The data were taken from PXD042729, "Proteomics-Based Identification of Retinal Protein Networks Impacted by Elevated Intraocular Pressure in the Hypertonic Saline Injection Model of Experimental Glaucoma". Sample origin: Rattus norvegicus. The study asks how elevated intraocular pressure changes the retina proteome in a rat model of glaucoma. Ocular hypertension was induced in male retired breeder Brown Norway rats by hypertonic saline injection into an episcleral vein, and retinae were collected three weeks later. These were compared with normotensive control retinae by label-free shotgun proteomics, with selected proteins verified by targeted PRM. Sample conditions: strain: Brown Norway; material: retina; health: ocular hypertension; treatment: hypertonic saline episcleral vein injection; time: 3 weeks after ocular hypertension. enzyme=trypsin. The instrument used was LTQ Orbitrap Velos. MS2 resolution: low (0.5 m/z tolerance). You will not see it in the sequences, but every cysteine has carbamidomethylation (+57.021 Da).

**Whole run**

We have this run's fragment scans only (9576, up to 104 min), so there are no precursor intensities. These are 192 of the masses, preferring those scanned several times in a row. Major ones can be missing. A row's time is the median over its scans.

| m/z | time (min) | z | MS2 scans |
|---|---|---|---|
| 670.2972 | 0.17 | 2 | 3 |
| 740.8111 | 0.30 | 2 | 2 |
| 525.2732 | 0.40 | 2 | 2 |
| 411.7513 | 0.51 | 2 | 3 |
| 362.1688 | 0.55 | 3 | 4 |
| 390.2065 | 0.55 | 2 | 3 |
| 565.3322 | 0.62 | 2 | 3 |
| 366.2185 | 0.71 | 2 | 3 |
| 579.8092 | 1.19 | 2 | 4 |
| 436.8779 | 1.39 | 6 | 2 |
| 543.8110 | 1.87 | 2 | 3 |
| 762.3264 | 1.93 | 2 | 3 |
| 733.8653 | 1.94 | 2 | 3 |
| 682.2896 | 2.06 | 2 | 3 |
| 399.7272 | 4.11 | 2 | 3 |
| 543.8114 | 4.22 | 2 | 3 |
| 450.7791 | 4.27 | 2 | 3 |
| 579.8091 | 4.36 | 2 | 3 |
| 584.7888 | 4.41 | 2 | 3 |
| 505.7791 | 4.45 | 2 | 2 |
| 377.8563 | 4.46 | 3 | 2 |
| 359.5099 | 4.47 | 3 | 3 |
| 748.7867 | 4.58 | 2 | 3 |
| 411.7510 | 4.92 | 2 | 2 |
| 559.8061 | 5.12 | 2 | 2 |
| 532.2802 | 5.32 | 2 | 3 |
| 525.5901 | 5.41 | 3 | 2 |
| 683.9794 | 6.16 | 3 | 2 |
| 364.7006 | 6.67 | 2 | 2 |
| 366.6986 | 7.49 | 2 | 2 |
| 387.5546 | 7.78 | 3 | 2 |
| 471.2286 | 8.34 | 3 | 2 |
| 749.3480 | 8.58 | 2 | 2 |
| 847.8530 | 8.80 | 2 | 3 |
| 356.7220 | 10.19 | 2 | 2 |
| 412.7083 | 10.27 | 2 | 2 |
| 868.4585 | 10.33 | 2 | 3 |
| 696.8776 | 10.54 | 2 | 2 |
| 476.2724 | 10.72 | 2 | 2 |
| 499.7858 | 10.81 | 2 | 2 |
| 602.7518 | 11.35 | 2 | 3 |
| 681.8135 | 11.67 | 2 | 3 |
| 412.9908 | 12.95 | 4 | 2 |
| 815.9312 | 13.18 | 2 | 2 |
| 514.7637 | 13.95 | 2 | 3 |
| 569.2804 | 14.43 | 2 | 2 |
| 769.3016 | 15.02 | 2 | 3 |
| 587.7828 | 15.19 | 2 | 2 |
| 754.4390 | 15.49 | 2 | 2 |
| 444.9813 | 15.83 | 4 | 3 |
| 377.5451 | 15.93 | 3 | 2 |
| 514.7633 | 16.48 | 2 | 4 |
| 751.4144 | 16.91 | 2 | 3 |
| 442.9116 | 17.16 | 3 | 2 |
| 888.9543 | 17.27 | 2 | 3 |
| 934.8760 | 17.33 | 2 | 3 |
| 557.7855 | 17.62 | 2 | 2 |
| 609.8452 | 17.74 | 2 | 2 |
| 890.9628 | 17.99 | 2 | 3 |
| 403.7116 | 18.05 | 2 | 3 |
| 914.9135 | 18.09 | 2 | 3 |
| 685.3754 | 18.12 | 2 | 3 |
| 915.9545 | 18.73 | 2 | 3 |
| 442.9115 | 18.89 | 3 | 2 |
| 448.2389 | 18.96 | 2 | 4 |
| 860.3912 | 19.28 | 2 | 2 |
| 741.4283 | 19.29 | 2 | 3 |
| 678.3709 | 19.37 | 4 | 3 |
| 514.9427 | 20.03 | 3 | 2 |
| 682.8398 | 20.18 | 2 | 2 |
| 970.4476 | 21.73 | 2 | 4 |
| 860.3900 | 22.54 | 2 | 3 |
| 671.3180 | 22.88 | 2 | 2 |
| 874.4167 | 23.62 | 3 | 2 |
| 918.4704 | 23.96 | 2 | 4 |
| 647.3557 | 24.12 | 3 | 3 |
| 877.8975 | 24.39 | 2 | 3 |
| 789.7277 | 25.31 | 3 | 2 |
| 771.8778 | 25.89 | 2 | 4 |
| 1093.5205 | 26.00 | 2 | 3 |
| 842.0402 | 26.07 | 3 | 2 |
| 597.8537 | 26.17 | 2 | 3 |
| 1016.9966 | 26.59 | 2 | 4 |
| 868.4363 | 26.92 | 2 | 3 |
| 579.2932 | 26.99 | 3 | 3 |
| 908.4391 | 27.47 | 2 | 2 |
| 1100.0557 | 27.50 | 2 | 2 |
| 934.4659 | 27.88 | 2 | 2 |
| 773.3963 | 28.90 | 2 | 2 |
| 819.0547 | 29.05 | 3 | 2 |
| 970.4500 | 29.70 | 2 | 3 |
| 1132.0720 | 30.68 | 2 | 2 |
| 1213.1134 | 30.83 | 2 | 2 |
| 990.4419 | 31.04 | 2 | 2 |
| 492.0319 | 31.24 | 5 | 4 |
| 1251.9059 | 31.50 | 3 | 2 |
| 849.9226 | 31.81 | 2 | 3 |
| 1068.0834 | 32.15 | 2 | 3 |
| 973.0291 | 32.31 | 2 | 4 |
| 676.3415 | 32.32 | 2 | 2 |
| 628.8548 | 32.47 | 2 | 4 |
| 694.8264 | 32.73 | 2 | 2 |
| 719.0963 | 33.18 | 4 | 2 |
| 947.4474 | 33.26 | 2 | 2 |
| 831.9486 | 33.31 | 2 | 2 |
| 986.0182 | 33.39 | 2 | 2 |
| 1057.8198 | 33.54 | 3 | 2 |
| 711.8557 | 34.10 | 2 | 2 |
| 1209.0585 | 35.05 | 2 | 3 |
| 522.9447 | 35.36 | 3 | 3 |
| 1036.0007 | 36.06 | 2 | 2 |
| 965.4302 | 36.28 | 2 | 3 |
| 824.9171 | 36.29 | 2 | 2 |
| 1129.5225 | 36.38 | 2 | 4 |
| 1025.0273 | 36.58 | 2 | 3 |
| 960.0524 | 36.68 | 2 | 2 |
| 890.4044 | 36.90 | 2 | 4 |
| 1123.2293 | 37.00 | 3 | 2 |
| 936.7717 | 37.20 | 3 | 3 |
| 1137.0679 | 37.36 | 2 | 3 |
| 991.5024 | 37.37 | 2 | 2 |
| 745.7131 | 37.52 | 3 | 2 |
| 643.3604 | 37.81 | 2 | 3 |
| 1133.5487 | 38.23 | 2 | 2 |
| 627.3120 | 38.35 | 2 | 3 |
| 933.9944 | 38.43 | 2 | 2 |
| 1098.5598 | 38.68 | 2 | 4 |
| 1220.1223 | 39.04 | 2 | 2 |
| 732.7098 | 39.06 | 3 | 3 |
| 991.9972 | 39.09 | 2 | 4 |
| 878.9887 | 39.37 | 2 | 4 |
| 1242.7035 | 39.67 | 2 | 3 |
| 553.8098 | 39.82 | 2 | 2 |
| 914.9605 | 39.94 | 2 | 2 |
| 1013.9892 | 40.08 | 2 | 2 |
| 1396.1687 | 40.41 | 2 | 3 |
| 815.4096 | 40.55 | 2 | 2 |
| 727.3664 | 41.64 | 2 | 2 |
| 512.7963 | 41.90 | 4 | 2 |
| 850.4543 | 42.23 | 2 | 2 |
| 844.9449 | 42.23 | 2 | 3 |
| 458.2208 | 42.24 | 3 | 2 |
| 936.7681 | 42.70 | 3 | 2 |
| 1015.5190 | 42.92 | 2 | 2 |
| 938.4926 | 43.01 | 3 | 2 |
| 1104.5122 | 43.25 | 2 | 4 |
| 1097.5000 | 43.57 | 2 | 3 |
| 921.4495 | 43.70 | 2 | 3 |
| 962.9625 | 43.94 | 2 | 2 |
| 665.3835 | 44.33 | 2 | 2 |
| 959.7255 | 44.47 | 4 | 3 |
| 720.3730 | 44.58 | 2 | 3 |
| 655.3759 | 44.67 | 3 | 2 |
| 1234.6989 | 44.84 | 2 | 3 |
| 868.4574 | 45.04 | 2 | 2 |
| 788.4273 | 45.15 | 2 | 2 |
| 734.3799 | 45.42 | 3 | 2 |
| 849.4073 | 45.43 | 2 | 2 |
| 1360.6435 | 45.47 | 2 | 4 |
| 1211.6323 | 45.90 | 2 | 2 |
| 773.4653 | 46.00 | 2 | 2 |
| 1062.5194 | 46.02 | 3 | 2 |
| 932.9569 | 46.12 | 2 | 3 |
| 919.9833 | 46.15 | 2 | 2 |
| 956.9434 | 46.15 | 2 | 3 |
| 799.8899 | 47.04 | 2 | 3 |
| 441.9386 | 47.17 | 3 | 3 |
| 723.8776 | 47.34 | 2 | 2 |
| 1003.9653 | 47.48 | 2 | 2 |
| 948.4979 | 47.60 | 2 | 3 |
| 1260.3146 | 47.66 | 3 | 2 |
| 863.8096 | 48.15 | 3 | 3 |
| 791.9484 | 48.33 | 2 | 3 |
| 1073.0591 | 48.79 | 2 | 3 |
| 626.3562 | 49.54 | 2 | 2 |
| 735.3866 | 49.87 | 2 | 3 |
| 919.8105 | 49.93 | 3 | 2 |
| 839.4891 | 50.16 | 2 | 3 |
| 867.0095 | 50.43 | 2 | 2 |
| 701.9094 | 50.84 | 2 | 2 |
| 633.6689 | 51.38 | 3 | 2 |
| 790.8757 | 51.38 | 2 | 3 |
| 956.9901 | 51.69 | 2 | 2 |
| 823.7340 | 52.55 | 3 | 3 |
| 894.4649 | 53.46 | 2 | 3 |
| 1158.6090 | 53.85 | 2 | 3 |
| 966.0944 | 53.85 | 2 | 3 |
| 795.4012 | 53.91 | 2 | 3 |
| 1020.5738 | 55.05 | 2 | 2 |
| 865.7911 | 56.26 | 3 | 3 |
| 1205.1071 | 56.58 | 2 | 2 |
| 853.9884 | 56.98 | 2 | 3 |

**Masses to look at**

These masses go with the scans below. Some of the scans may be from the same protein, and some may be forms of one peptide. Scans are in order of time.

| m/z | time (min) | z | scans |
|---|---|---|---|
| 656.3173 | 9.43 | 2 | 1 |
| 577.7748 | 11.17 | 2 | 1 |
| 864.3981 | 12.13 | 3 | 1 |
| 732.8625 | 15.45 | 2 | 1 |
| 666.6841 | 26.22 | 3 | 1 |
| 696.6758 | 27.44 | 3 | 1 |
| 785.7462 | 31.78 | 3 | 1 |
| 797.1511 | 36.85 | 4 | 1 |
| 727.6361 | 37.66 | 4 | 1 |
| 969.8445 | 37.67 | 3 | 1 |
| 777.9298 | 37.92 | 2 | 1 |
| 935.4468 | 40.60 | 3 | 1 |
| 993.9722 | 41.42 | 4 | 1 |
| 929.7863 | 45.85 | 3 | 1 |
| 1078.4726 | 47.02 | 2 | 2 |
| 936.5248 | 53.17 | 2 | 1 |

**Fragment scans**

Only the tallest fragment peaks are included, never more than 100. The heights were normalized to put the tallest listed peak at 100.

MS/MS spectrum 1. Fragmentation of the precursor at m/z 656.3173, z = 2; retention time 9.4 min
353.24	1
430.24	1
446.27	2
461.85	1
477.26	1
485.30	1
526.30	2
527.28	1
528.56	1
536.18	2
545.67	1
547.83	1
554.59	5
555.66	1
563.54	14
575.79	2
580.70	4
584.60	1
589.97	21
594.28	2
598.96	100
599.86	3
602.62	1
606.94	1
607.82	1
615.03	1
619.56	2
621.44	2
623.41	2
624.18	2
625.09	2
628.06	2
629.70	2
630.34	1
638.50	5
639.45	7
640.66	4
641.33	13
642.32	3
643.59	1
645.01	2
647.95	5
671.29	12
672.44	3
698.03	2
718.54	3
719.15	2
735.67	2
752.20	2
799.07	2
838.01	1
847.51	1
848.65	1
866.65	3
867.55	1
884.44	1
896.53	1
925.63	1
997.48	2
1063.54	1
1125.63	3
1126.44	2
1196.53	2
Best match: RN(+0.98)SSPQPQTQAP
Probability: 85%
Other possibilities: RNSSPQ(+0.98)PQTQAP 5%
Same sequence; the site is what is uncertain.
From: Purkinje cell protein 2 (Pcp2, A0A8I5ZW35)
Identified fragments (first sequence): 598.96 (b11++), 589.97 (b11-H2O++), 563.54 (b10++), 641.33 (y6), 671.29 (b6), 1125.63 (b10), 866.65 (y8), 672.44 (b6 M+1), 642.32 (y6 M+1), 1126.44 (b10 M+1), 867.55 (y8 M+1)

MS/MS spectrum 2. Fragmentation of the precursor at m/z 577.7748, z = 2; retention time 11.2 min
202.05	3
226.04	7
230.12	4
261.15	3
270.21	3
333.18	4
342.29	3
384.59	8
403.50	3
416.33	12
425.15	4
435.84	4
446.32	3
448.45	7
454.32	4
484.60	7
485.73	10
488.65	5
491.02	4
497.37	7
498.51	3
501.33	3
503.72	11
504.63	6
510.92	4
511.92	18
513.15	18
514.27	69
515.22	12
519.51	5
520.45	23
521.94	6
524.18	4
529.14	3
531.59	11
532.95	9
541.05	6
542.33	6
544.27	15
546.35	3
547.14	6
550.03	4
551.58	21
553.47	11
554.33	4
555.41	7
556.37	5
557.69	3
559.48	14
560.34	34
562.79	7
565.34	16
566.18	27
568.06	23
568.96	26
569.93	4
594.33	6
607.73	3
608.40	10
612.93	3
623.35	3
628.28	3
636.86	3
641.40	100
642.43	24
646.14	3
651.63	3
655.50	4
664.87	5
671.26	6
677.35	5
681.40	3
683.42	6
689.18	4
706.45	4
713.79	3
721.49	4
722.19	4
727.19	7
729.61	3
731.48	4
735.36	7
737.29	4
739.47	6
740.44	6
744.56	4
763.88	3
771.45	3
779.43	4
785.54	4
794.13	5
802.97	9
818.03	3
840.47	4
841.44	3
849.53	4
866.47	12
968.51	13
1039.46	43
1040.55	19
Compared with scan 1, this peptide measures about 157.09 Da lighter. The peaks in common include that scan's y6 and y8. Moved by the same mass: that scan's b6 to 514.27 (b5 here), b10 to 968.51 (b9 here).
Best match: NSSPQPQTQAP
Probability: 99%
From: Purkinje cell protein 2 (Pcp2, A0A8I5ZW35)
Identified fragments: 641.40 (y6), 514.27 (b5), 1039.46 (b10), 568.96 (parent-H2O++), 642.43 (y6 M+1), 1040.55 (y10), 544.27 (y5), 968.51 (b9), 416.33 (y4), 515.22 (b5 M+1), 866.47 (y8), 594.33 (b6-NH3), 739.47 (b7), 840.47 (b8), 202.05 (b2), 261.15 (a3), 623.35 (y6-H2O)

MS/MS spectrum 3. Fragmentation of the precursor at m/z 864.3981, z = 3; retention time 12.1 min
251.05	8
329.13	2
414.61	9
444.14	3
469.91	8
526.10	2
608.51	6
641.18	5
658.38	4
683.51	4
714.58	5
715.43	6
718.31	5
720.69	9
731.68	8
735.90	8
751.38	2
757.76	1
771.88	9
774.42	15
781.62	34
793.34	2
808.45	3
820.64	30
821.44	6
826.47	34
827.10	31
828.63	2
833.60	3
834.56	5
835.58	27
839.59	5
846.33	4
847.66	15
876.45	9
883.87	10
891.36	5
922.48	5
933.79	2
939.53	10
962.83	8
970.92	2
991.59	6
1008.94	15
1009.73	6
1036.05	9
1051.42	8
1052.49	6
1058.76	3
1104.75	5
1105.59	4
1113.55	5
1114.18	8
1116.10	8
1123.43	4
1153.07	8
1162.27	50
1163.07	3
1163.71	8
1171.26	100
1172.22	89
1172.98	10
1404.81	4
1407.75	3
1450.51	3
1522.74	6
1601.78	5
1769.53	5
Best match: LHPESKDDKHGGYENAVHSGALDD
Probability: 90%
From: T-complex protein 1 subunit alpha (Tcp1, P28480)
Identified fragments: 1171.26 (y22++), 1162.27 (y22-H2O++), 826.47 (y16-H2O++), 827.10 (y23+++), 835.58 (y16++), 883.87 (y17-H2O++), 939.53 (b17++), 720.69 (b20+++), 251.05 (b2), 1051.42 (b19++), 922.48 (b8), 1113.55 (y21-H2O++)

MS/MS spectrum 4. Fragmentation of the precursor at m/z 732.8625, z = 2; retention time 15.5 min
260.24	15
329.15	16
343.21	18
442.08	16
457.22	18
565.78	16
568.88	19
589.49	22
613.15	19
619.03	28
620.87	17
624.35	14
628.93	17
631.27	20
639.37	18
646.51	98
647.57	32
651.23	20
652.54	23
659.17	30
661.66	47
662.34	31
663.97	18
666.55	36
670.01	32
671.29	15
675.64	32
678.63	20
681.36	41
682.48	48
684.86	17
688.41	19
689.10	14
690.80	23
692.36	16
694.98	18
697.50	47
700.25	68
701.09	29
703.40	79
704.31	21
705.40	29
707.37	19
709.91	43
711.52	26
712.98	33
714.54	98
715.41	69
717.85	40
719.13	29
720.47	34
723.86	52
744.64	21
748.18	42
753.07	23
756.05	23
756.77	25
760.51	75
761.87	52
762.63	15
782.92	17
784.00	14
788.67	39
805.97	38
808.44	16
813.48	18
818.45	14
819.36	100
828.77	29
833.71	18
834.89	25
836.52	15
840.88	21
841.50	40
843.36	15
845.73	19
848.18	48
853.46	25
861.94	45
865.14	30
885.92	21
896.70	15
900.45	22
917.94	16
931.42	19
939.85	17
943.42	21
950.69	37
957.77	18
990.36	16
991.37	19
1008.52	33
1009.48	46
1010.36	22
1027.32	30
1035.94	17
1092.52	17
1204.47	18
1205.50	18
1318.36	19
Best match: AAGEKSCN(+0.98)CLLLK
Probability: 98%
From: Alpha-enolase (Eno1, P04764)
Identified fragments: 819.36 (b8), 646.51 (y5), 723.86 (parent-H2O++), 697.50 (y12++), 1008.52 (y8), 647.57 (y5 M+1), 568.88 (y9++), 457.22 (b5), 1205.50 (b11), 1092.52 (b10), 329.15 (b4), 260.24 (y2)

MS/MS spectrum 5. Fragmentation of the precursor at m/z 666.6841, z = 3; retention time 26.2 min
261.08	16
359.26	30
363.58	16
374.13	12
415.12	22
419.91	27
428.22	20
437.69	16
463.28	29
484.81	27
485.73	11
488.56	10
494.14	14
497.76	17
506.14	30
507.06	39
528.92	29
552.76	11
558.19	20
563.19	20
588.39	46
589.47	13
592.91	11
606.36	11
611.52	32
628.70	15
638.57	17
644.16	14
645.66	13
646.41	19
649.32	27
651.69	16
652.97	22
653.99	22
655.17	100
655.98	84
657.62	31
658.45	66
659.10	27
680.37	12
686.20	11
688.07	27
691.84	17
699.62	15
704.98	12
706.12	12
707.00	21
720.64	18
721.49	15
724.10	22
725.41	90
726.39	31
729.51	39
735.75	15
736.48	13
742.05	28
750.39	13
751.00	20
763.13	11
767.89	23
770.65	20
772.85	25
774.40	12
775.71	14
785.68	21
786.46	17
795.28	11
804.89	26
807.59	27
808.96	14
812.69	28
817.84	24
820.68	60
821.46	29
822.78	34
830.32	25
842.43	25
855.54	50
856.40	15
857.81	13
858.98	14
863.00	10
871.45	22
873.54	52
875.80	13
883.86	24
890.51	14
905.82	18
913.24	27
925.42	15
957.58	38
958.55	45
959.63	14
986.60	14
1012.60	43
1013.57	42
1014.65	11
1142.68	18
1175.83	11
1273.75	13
Best match: RIDLSSNSISSIHNDALR
Probability: 99%
From: Opticin (Optc, A0A096MK02)
Identified fragments: 725.41 (y6), 820.68 (b15++), 873.54 (b8), 855.54 (b8-H2O), 588.39 (y5), 1012.60 (y9), 507.06 (y9++), 726.39 (y6 M+1), 359.26 (y3), 807.59 (y15++), 751.00 (y14++), 1142.68 (b11-H2O), 856.40 (b8-H2O M+1), 986.60 (b9), 589.47 (y5 M+1), 1273.75 (b12), 706.12 (b13++), 763.13 (b14++)

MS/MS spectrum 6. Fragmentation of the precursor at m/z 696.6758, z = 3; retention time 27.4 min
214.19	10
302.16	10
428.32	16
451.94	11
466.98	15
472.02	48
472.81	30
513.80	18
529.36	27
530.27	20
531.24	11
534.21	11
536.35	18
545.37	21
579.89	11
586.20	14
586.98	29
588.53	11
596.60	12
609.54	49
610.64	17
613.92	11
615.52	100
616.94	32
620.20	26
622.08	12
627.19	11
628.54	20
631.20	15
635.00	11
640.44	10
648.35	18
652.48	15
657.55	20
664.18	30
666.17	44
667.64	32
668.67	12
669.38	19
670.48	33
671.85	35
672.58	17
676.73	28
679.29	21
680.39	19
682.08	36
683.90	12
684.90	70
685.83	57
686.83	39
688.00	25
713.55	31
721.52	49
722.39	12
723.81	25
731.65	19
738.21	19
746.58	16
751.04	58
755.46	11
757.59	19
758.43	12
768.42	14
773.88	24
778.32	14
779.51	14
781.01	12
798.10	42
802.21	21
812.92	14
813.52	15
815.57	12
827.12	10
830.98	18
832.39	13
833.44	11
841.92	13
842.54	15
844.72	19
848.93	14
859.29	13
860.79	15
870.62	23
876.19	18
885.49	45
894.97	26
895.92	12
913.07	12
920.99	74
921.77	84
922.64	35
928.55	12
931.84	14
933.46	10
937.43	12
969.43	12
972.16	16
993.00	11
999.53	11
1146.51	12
Best match: SCASQLVLGDN(+0.98)SPALRENR
Probability: 90%
Other possibilities: SCASQLVLGDNSPALREN(+0.98)R 5%
Same sequence; the site is what is uncertain.
From: Aspartate aminotransferase, cytoplasmic (Got1, P13221)
Identified fragments (first sequence): 615.52 (y11++), 920.99 (y17++), 721.52 (y13++), 472.02 (y8++), 885.49 (y16++), 666.17 (b13++), 671.85 (y12++), 586.98 (y10++), 529.36 (y9++), 669.38 (y5-H2O), 841.92 (y15++), 859.29 (b8), 1146.51 (b11), 534.21 (b5)

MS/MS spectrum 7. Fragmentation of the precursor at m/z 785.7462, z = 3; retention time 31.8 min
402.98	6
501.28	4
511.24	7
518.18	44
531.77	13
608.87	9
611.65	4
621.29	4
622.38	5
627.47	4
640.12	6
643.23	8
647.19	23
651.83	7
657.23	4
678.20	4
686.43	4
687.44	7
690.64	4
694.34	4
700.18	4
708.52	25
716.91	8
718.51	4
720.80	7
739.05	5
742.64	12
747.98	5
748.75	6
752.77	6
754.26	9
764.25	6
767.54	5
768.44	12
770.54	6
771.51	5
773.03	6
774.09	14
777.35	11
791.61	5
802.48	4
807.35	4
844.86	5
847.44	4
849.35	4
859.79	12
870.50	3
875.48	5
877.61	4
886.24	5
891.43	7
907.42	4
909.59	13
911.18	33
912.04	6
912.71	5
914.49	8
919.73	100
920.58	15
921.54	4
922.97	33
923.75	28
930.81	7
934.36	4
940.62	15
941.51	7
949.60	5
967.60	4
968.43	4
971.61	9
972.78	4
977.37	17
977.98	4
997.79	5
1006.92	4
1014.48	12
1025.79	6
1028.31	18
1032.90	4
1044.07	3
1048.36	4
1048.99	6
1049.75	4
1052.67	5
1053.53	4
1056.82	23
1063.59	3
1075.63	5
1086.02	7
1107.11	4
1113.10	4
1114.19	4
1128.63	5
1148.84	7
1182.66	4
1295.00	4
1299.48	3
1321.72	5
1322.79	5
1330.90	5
Best match: RMDDQRVTVNSLPGFQPIGPK
Probability: 99%
From: Purkinje cell protein 2 (Pcp2, A0A8I5ZW35)
Identified fragments: 919.73 (y17++), 518.18 (b4), 922.97 (b16++), 708.52 (b12++), 1056.82 (b19++), 1028.31 (b18++), 977.37 (y18++), 940.62 (y9), 768.44 (y7-H2O or y15-H2O++), 777.35 (y15++), 971.61 (b17++), 643.23 (b11-H2O++ or b11-NH3++), 941.51 (y9 M+1), 511.24 (y5), 802.48 (b6)

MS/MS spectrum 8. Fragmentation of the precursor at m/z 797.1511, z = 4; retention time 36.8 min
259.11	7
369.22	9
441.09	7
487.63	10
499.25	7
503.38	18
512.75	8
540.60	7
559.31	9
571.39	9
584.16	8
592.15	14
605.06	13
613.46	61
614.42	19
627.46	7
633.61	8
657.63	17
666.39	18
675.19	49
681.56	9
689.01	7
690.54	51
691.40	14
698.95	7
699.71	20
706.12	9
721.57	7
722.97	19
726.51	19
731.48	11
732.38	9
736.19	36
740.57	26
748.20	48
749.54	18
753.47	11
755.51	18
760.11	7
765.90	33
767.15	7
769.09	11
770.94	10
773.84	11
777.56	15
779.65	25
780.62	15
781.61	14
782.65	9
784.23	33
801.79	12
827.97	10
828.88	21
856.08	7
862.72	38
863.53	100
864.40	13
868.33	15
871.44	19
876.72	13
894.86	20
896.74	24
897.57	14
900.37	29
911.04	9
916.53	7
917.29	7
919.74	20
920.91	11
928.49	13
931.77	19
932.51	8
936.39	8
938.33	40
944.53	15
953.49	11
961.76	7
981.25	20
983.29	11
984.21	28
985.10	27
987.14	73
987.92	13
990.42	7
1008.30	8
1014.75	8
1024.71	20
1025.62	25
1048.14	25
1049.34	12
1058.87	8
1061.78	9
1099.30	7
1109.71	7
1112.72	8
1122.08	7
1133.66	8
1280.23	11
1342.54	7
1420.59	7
Best match: KLNFNSEGEAEELMVDNWRPAQPLKNR
Probability: 99%
From: Carbonic anhydrase 2 (Ca2, P27139)
Identified fragments: 613.46 (y15+++), 690.54 (y11++), 675.19 (b12++), 748.20 (y12++), 862.72 (y14++), 984.21 (y16++), 919.74 (y15++), 503.38 (b4), 755.51 (y6), 1280.23 (b22++), 731.48 (b13++), 633.61 (y10++), 627.46 (y5), 540.60 (y9++), 1342.54 (y23++)

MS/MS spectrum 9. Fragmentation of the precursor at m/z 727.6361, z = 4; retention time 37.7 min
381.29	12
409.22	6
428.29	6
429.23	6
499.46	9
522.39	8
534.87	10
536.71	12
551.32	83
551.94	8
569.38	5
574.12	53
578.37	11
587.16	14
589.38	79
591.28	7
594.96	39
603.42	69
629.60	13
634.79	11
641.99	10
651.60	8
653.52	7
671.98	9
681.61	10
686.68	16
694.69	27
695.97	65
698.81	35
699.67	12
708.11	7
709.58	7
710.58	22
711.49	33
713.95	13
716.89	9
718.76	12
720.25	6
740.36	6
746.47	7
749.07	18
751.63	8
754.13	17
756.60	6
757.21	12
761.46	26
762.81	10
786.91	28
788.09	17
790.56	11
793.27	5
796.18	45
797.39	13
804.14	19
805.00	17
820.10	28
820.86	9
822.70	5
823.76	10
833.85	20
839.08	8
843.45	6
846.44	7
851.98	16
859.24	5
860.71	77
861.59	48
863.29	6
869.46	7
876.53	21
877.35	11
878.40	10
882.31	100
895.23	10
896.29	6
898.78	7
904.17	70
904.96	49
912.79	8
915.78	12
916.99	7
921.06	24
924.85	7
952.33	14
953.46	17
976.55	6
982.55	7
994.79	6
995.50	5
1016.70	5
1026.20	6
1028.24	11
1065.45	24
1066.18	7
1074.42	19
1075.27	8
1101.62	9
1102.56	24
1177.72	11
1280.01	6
Best match: DGMQKRPGTLSPQPLLSPQDPAALSFR
Probability: 99%
From: Purkinje cell protein 2 (Pcp2, A0A8I5ZW35)
Identified fragments: 551.32 (y10++), 860.71 (b16++), 904.17 (b17++), 603.42 (b17+++), 574.12 (b16+++), 796.18 (b23+++), 594.96 (y11++), 698.81 (b13++), 761.46 (y7), 876.53 (y8), 804.14 (b15++), 1074.42 (b20++), 953.46 (b9-H2O), 381.29 (y7++), 634.79 (b12++), 877.35 (y8 M+1), 1101.62 (y10), 912.79 (y17++ or y25+++), 522.39 (y4), 708.11 (y13++), 409.22 (y3), 756.60 (y14++), 1016.70 (b19++)

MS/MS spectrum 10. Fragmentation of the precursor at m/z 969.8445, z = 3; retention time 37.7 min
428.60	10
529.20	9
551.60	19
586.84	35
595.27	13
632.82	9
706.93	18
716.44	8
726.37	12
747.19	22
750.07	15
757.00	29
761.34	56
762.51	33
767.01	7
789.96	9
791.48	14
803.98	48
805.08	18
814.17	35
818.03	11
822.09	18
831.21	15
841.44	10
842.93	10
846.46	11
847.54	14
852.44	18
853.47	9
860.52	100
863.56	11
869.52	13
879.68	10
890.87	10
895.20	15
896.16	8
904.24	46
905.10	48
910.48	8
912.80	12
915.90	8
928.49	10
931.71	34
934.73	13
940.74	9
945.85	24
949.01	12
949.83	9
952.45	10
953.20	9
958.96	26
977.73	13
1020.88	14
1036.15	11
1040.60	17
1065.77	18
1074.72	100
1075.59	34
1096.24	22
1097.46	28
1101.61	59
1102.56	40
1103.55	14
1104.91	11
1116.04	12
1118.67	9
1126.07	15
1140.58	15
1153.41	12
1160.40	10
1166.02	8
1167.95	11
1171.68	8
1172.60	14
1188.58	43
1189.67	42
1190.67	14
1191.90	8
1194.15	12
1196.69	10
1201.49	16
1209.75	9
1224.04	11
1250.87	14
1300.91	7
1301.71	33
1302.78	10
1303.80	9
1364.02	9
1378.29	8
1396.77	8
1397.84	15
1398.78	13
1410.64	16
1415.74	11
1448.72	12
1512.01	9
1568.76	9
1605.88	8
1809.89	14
Same neutral mass as scan 9, at another charge and at about the same time. Recurring here: that scan's b15++, b16++, b17++, y7 and y10.
Best match: DGMQKRPGTLSPQPLLSPQDPAALSFR
Probability: 90%
From: Purkinje cell protein 2 (Pcp2, A0A8I5ZW35)
Identified fragments: 860.52 (b16++), 1101.61 (y10), 761.34 (y7), 803.98 (b15++), 904.24 (b17++), 1188.58 (y11), 1102.56 (y10 M+1), 931.71 (y26+++), 762.51 (y7 M+1), 1301.71 (y12), 852.44 (b8-H2O), 895.20 (b17-H2O++), 912.80 (y17++ or y25+++), 952.45 (b18++), 1512.01 (y14), 853.47 (b8-H2O M+1), 1396.77 (b13 or y26++), 716.44 (b6), 1171.68 (b11)

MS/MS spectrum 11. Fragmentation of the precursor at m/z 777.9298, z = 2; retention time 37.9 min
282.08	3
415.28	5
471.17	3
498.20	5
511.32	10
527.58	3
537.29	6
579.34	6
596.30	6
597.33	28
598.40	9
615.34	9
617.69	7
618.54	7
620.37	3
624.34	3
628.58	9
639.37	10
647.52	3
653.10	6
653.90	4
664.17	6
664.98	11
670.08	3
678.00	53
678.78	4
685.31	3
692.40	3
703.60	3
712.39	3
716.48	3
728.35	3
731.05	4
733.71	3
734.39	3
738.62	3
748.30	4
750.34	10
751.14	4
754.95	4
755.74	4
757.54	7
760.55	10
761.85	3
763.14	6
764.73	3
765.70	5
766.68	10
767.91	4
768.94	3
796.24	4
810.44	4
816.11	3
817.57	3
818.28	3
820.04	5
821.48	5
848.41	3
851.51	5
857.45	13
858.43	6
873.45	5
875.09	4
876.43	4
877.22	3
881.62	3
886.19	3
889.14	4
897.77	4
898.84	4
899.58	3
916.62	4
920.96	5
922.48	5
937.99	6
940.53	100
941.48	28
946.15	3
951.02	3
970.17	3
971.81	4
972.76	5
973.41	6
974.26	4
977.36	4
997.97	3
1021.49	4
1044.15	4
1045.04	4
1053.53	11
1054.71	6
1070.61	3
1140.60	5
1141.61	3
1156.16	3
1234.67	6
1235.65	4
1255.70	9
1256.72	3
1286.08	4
Best match: VTVN(+0.98)SLPGFQPIGPK
Probability: 99%
From: Purkinje cell protein 2 (Pcp2, A0A8I5ZW35)
Identified fragments: 940.53 (y9), 678.00 (y13++), 941.48 (y9 M+1), 597.33 (b6-H2O), 1053.53 (y10), 639.37 (y6), 511.32 (y5), 615.34 (b6), 1255.70 (y12), 628.58 (y12++), 1054.71 (y10 M+1), 415.28 (b4), 1140.60 (y11), 1256.72 (y12 M+1), 282.08 (b3-H2O), 1141.61 (b11), 712.39 (b7)

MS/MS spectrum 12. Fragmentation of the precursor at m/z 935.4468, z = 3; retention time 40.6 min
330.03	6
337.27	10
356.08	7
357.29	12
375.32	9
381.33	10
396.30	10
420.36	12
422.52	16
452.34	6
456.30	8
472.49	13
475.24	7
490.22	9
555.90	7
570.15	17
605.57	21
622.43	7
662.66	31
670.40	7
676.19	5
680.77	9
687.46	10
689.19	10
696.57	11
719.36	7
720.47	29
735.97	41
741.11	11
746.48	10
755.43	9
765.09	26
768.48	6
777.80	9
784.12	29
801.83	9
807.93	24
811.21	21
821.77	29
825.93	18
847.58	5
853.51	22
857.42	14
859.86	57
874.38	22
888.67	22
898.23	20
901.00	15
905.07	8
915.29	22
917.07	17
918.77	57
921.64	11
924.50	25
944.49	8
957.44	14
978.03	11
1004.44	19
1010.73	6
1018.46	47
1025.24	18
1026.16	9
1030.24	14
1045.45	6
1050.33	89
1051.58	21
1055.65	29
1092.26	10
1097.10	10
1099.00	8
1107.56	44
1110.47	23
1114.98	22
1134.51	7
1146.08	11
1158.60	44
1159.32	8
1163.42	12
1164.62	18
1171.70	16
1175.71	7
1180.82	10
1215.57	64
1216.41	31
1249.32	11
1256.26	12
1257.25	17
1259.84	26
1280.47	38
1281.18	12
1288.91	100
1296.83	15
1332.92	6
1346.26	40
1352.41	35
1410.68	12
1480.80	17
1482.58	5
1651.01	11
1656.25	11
Best match: LNFNSEGEAEELM(+15.99)VDNWRPAQ(+0.98)PLK
Probability: 75%
Other possibilities: LNFNSEGEAEELM(+15.99)VDN(+0.98)WRPAQPLK 20%
Same sequence; the site is what is uncertain.
From: Carbonic anhydrase 2 (Ca2, P27139)
Identified fragments (first sequence): 1288.91 (y22++), 1050.33 (y18++), 1215.57 (y21++), 859.86 (y22+++), 1158.60 (y20++), 1346.26 (y23++), 1110.47 (y9), 1114.98 (y19++), 874.38 (b8-NH3), 1480.80 (b13), 957.44 (y16++), 857.42 (y14++), 357.29 (y3), 741.11 (b13++), 375.32 (b3), 905.07 (b16++), 944.49 (b9-H2O), 555.90 (y9++)

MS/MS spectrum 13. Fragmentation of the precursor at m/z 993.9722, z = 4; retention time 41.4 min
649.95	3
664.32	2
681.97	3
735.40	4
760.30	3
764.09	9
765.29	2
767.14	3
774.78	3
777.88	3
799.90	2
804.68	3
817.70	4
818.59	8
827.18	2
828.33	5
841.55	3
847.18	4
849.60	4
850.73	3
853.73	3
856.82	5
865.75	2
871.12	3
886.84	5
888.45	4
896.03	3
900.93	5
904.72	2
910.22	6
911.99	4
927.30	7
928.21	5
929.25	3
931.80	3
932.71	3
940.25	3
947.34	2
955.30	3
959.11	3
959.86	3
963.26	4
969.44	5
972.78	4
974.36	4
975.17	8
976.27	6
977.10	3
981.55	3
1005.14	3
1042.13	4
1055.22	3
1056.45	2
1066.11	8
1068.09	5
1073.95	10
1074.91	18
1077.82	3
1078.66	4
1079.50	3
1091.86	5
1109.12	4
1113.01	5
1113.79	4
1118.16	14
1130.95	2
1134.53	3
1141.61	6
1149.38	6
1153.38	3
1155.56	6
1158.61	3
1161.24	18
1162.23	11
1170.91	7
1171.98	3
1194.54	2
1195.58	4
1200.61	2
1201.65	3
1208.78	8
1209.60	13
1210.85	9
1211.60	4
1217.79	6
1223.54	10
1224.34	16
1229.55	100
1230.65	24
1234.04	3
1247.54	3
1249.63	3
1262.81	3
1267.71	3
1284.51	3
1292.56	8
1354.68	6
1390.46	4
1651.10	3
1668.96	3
Best match: WYNGTDNKNTPVYVSSPTWENHN(+0.98)GVFSAAGFKDIR
Probability: 60%
Other possibilities: WYN(+0.98)GTDNKNTPVYVSSPTWENHNGVFSAAGFKDIR 5%; WYNGTDNKNTPVYVSSPTWEN(+0.98)HNGVFSAAGFKDIR 5%
Same sequence; the site is what is uncertain.
From: Aspartate aminotransferase, cytoplasmic (Got1, P13221), if the peptide is right
Identified fragments (first sequence): 1229.55 (b33+++), 1161.24 (y21++), 1073.95 (y19++), 735.40 (y6), 1267.71 (y12), 1194.54 (b10)

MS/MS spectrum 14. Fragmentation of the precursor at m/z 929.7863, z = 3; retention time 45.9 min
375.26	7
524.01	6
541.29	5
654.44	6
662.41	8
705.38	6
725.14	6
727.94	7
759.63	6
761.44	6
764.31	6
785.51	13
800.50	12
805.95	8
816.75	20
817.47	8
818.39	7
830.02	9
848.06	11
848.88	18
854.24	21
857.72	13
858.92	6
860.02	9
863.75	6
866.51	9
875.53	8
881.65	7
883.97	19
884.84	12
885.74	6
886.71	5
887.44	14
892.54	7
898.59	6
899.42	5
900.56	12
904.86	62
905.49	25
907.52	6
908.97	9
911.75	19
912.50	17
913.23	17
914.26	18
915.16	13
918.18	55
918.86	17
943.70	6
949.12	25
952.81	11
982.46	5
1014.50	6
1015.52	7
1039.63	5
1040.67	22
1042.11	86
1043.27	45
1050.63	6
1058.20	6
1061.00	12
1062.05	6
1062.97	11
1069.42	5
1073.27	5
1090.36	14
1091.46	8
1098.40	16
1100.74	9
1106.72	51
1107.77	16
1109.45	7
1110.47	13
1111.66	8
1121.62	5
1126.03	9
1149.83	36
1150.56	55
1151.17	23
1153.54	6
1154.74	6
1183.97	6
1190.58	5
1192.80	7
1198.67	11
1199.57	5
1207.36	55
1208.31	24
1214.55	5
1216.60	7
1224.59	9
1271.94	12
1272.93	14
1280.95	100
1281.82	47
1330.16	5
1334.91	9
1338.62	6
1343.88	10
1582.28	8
Best match: LNFNSEGEAEELMVDNWRPAQPLK
Probability: 99%
From: Carbonic anhydrase 2 (Ca2, P27139)
Identified fragments: 1280.95 (y22++), 1042.11 (y18++), 1207.36 (y21++), 1106.72 (y19++), 1149.83 (y20++), 949.12 (y16++), 854.24 (y22+++), 848.88 (y14++), 1224.59 (y10), 662.41 (y11++), 727.94 (y12++), 375.26 (b3), 705.38 (b6)

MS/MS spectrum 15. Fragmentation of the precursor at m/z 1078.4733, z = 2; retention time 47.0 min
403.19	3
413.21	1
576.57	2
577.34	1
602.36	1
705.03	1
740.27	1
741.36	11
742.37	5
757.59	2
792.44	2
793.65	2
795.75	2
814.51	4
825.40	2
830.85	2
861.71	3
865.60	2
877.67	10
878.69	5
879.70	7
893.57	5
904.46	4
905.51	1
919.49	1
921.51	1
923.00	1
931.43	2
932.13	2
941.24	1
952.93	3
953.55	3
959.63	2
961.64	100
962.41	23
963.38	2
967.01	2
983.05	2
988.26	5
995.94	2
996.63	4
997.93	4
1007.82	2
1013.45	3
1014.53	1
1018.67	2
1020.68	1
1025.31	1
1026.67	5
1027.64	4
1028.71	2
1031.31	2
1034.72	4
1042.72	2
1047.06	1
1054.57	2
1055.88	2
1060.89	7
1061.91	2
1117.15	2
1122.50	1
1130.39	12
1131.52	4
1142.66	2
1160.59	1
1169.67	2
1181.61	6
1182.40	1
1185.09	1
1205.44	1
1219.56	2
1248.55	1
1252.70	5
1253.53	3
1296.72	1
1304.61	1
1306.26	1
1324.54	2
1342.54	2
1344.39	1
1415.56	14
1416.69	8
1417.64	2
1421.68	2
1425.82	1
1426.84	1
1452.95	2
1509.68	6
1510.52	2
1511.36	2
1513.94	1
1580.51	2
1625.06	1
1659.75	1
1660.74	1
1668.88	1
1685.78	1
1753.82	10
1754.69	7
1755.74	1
Best match: YAPAPFGQGHPEYPFSDEF
Probability: 99%
From: Similar to aldo-keto reductase family 1, member C12 (Predicted) (Akr1c19, A6JLP3)
Identified fragments: 961.64 (y17++), 1415.56 (b13), 1130.39 (y9), 741.36 (y6), 877.67 (y15++), 1753.82 (y15), 1416.69 (b13 M+1), 1754.69 (y15 M+1), 1509.68 (y13), 742.37 (y6 M+1), 1026.67 (b10), 1252.70 (b12), 814.51 (b8-H2O), 904.46 (y7), 1131.52 (y9 M+1), 403.19 (b4), 1253.53 (b12 M+1), 1324.54 (y11), 1510.52 (y13 M+1), 905.51 (y7 M+1)

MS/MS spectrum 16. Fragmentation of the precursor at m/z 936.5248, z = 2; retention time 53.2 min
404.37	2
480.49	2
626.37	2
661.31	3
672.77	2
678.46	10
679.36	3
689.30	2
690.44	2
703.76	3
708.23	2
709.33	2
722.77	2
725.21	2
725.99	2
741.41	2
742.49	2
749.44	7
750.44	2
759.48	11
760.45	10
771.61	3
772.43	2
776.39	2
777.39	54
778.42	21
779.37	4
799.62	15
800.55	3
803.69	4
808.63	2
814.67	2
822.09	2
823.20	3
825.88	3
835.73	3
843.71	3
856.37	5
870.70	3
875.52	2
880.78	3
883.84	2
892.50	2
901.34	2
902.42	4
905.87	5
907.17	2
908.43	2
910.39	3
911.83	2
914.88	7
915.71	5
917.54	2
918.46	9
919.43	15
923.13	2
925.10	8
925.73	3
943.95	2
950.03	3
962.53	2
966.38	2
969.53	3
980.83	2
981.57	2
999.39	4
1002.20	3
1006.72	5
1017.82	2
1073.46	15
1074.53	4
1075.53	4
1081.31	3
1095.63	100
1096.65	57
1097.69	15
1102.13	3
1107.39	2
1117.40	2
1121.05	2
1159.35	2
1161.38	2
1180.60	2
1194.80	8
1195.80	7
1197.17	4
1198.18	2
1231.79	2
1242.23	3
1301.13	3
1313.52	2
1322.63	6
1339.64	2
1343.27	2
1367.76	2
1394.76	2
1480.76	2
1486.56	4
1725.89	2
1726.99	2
Best match: PSFFAQVPQAPPVLVFK
Probability: 85%
From: Aspartate aminotransferase, cytoplasmic (Got1, P13221)
Identified fragments: 1095.63 (y10), 1096.65 (y10 M+1), 777.39 (b7), 778.42 (b7 M+1), 1073.46 (b10), 799.62 (y7), 759.48 (b7-H2O), 678.46 (b6), 1194.80 (y11), 749.44 (a7), 1195.80 (y11 M+1), 1322.63 (y12), 856.37 (b8-H2O), 1074.53 (b10 M+1), 800.55 (y7 M+1), 679.36 (b6 M+1), 661.31 (b6-NH3), 1726.99 (b16 M+1), 981.57 (y9-NH3), 1725.89 (b16)

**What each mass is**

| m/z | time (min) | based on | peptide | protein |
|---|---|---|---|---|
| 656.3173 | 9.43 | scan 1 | RN(+0.98)SSPQPQTQAP (site uncertain) | Pcp2 |
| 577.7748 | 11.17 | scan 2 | NSSPQPQTQAP | Pcp2 |
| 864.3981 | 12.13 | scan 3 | LHPESKDDKHGGYENAVHSGALDD | Tcp1 |
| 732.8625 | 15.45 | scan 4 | AAGEKSCN(+0.98)CLLLK | Eno1 |
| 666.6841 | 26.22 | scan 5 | RIDLSSNSISSIHNDALR | Optc |
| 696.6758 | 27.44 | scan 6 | SCASQLVLGDN(+0.98)SPALRENR (site uncertain) | Got1 |
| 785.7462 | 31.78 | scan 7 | RMDDQRVTVNSLPGFQPIGPK | Pcp2 |
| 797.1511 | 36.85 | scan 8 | KLNFNSEGEAEELMVDNWRPAQPLKNR | Ca2 |
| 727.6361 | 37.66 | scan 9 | DGMQKRPGTLSPQPLLSPQDPAALSFR | Pcp2 |
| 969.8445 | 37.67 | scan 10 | DGMQKRPGTLSPQPLLSPQDPAALSFR | Pcp2 |
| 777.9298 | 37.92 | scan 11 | VTVN(+0.98)SLPGFQPIGPK | Pcp2 |
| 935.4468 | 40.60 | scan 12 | LNFNSEGEAEELM(+15.99)VDNWRPAQ(+0.98)PLK (site uncertain) | Ca2 |
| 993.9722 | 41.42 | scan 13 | WYNGTDNKNTPVYVSSPTWENHN(+0.98)GVFSAAGFKDIR (uncertain) | Got1, if the peptide is right |
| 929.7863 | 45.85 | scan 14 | LNFNSEGEAEELMVDNWRPAQPLK | Ca2 |
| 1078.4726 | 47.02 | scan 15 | YAPAPFGQGHPEYPFSDEF | Akr1c19 |
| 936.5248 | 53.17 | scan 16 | PSFFAQVPQAPPVLVFK | Got1 |

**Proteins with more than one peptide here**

- Scans 1, 2, 7, 9, 10 and 11: 5 peptides of Purkinje cell protein 2 (Pcp2, A0A8I5ZW35). These scans cover residues 112-171 of its 171 residues.
- Scans 6 and 16: 2 peptides of Aspartate aminotransferase, cytoplasmic (Got1, P13221). These scans cover residues 4-20 and 82-100 of its 413 residues. Scan 13 may belong here too.
- Scans 8, 12 and 14: 2 peptides of Carbonic anhydrase 2 (Ca2, P27139). These scans cover residues 227-253 of its 260 residues.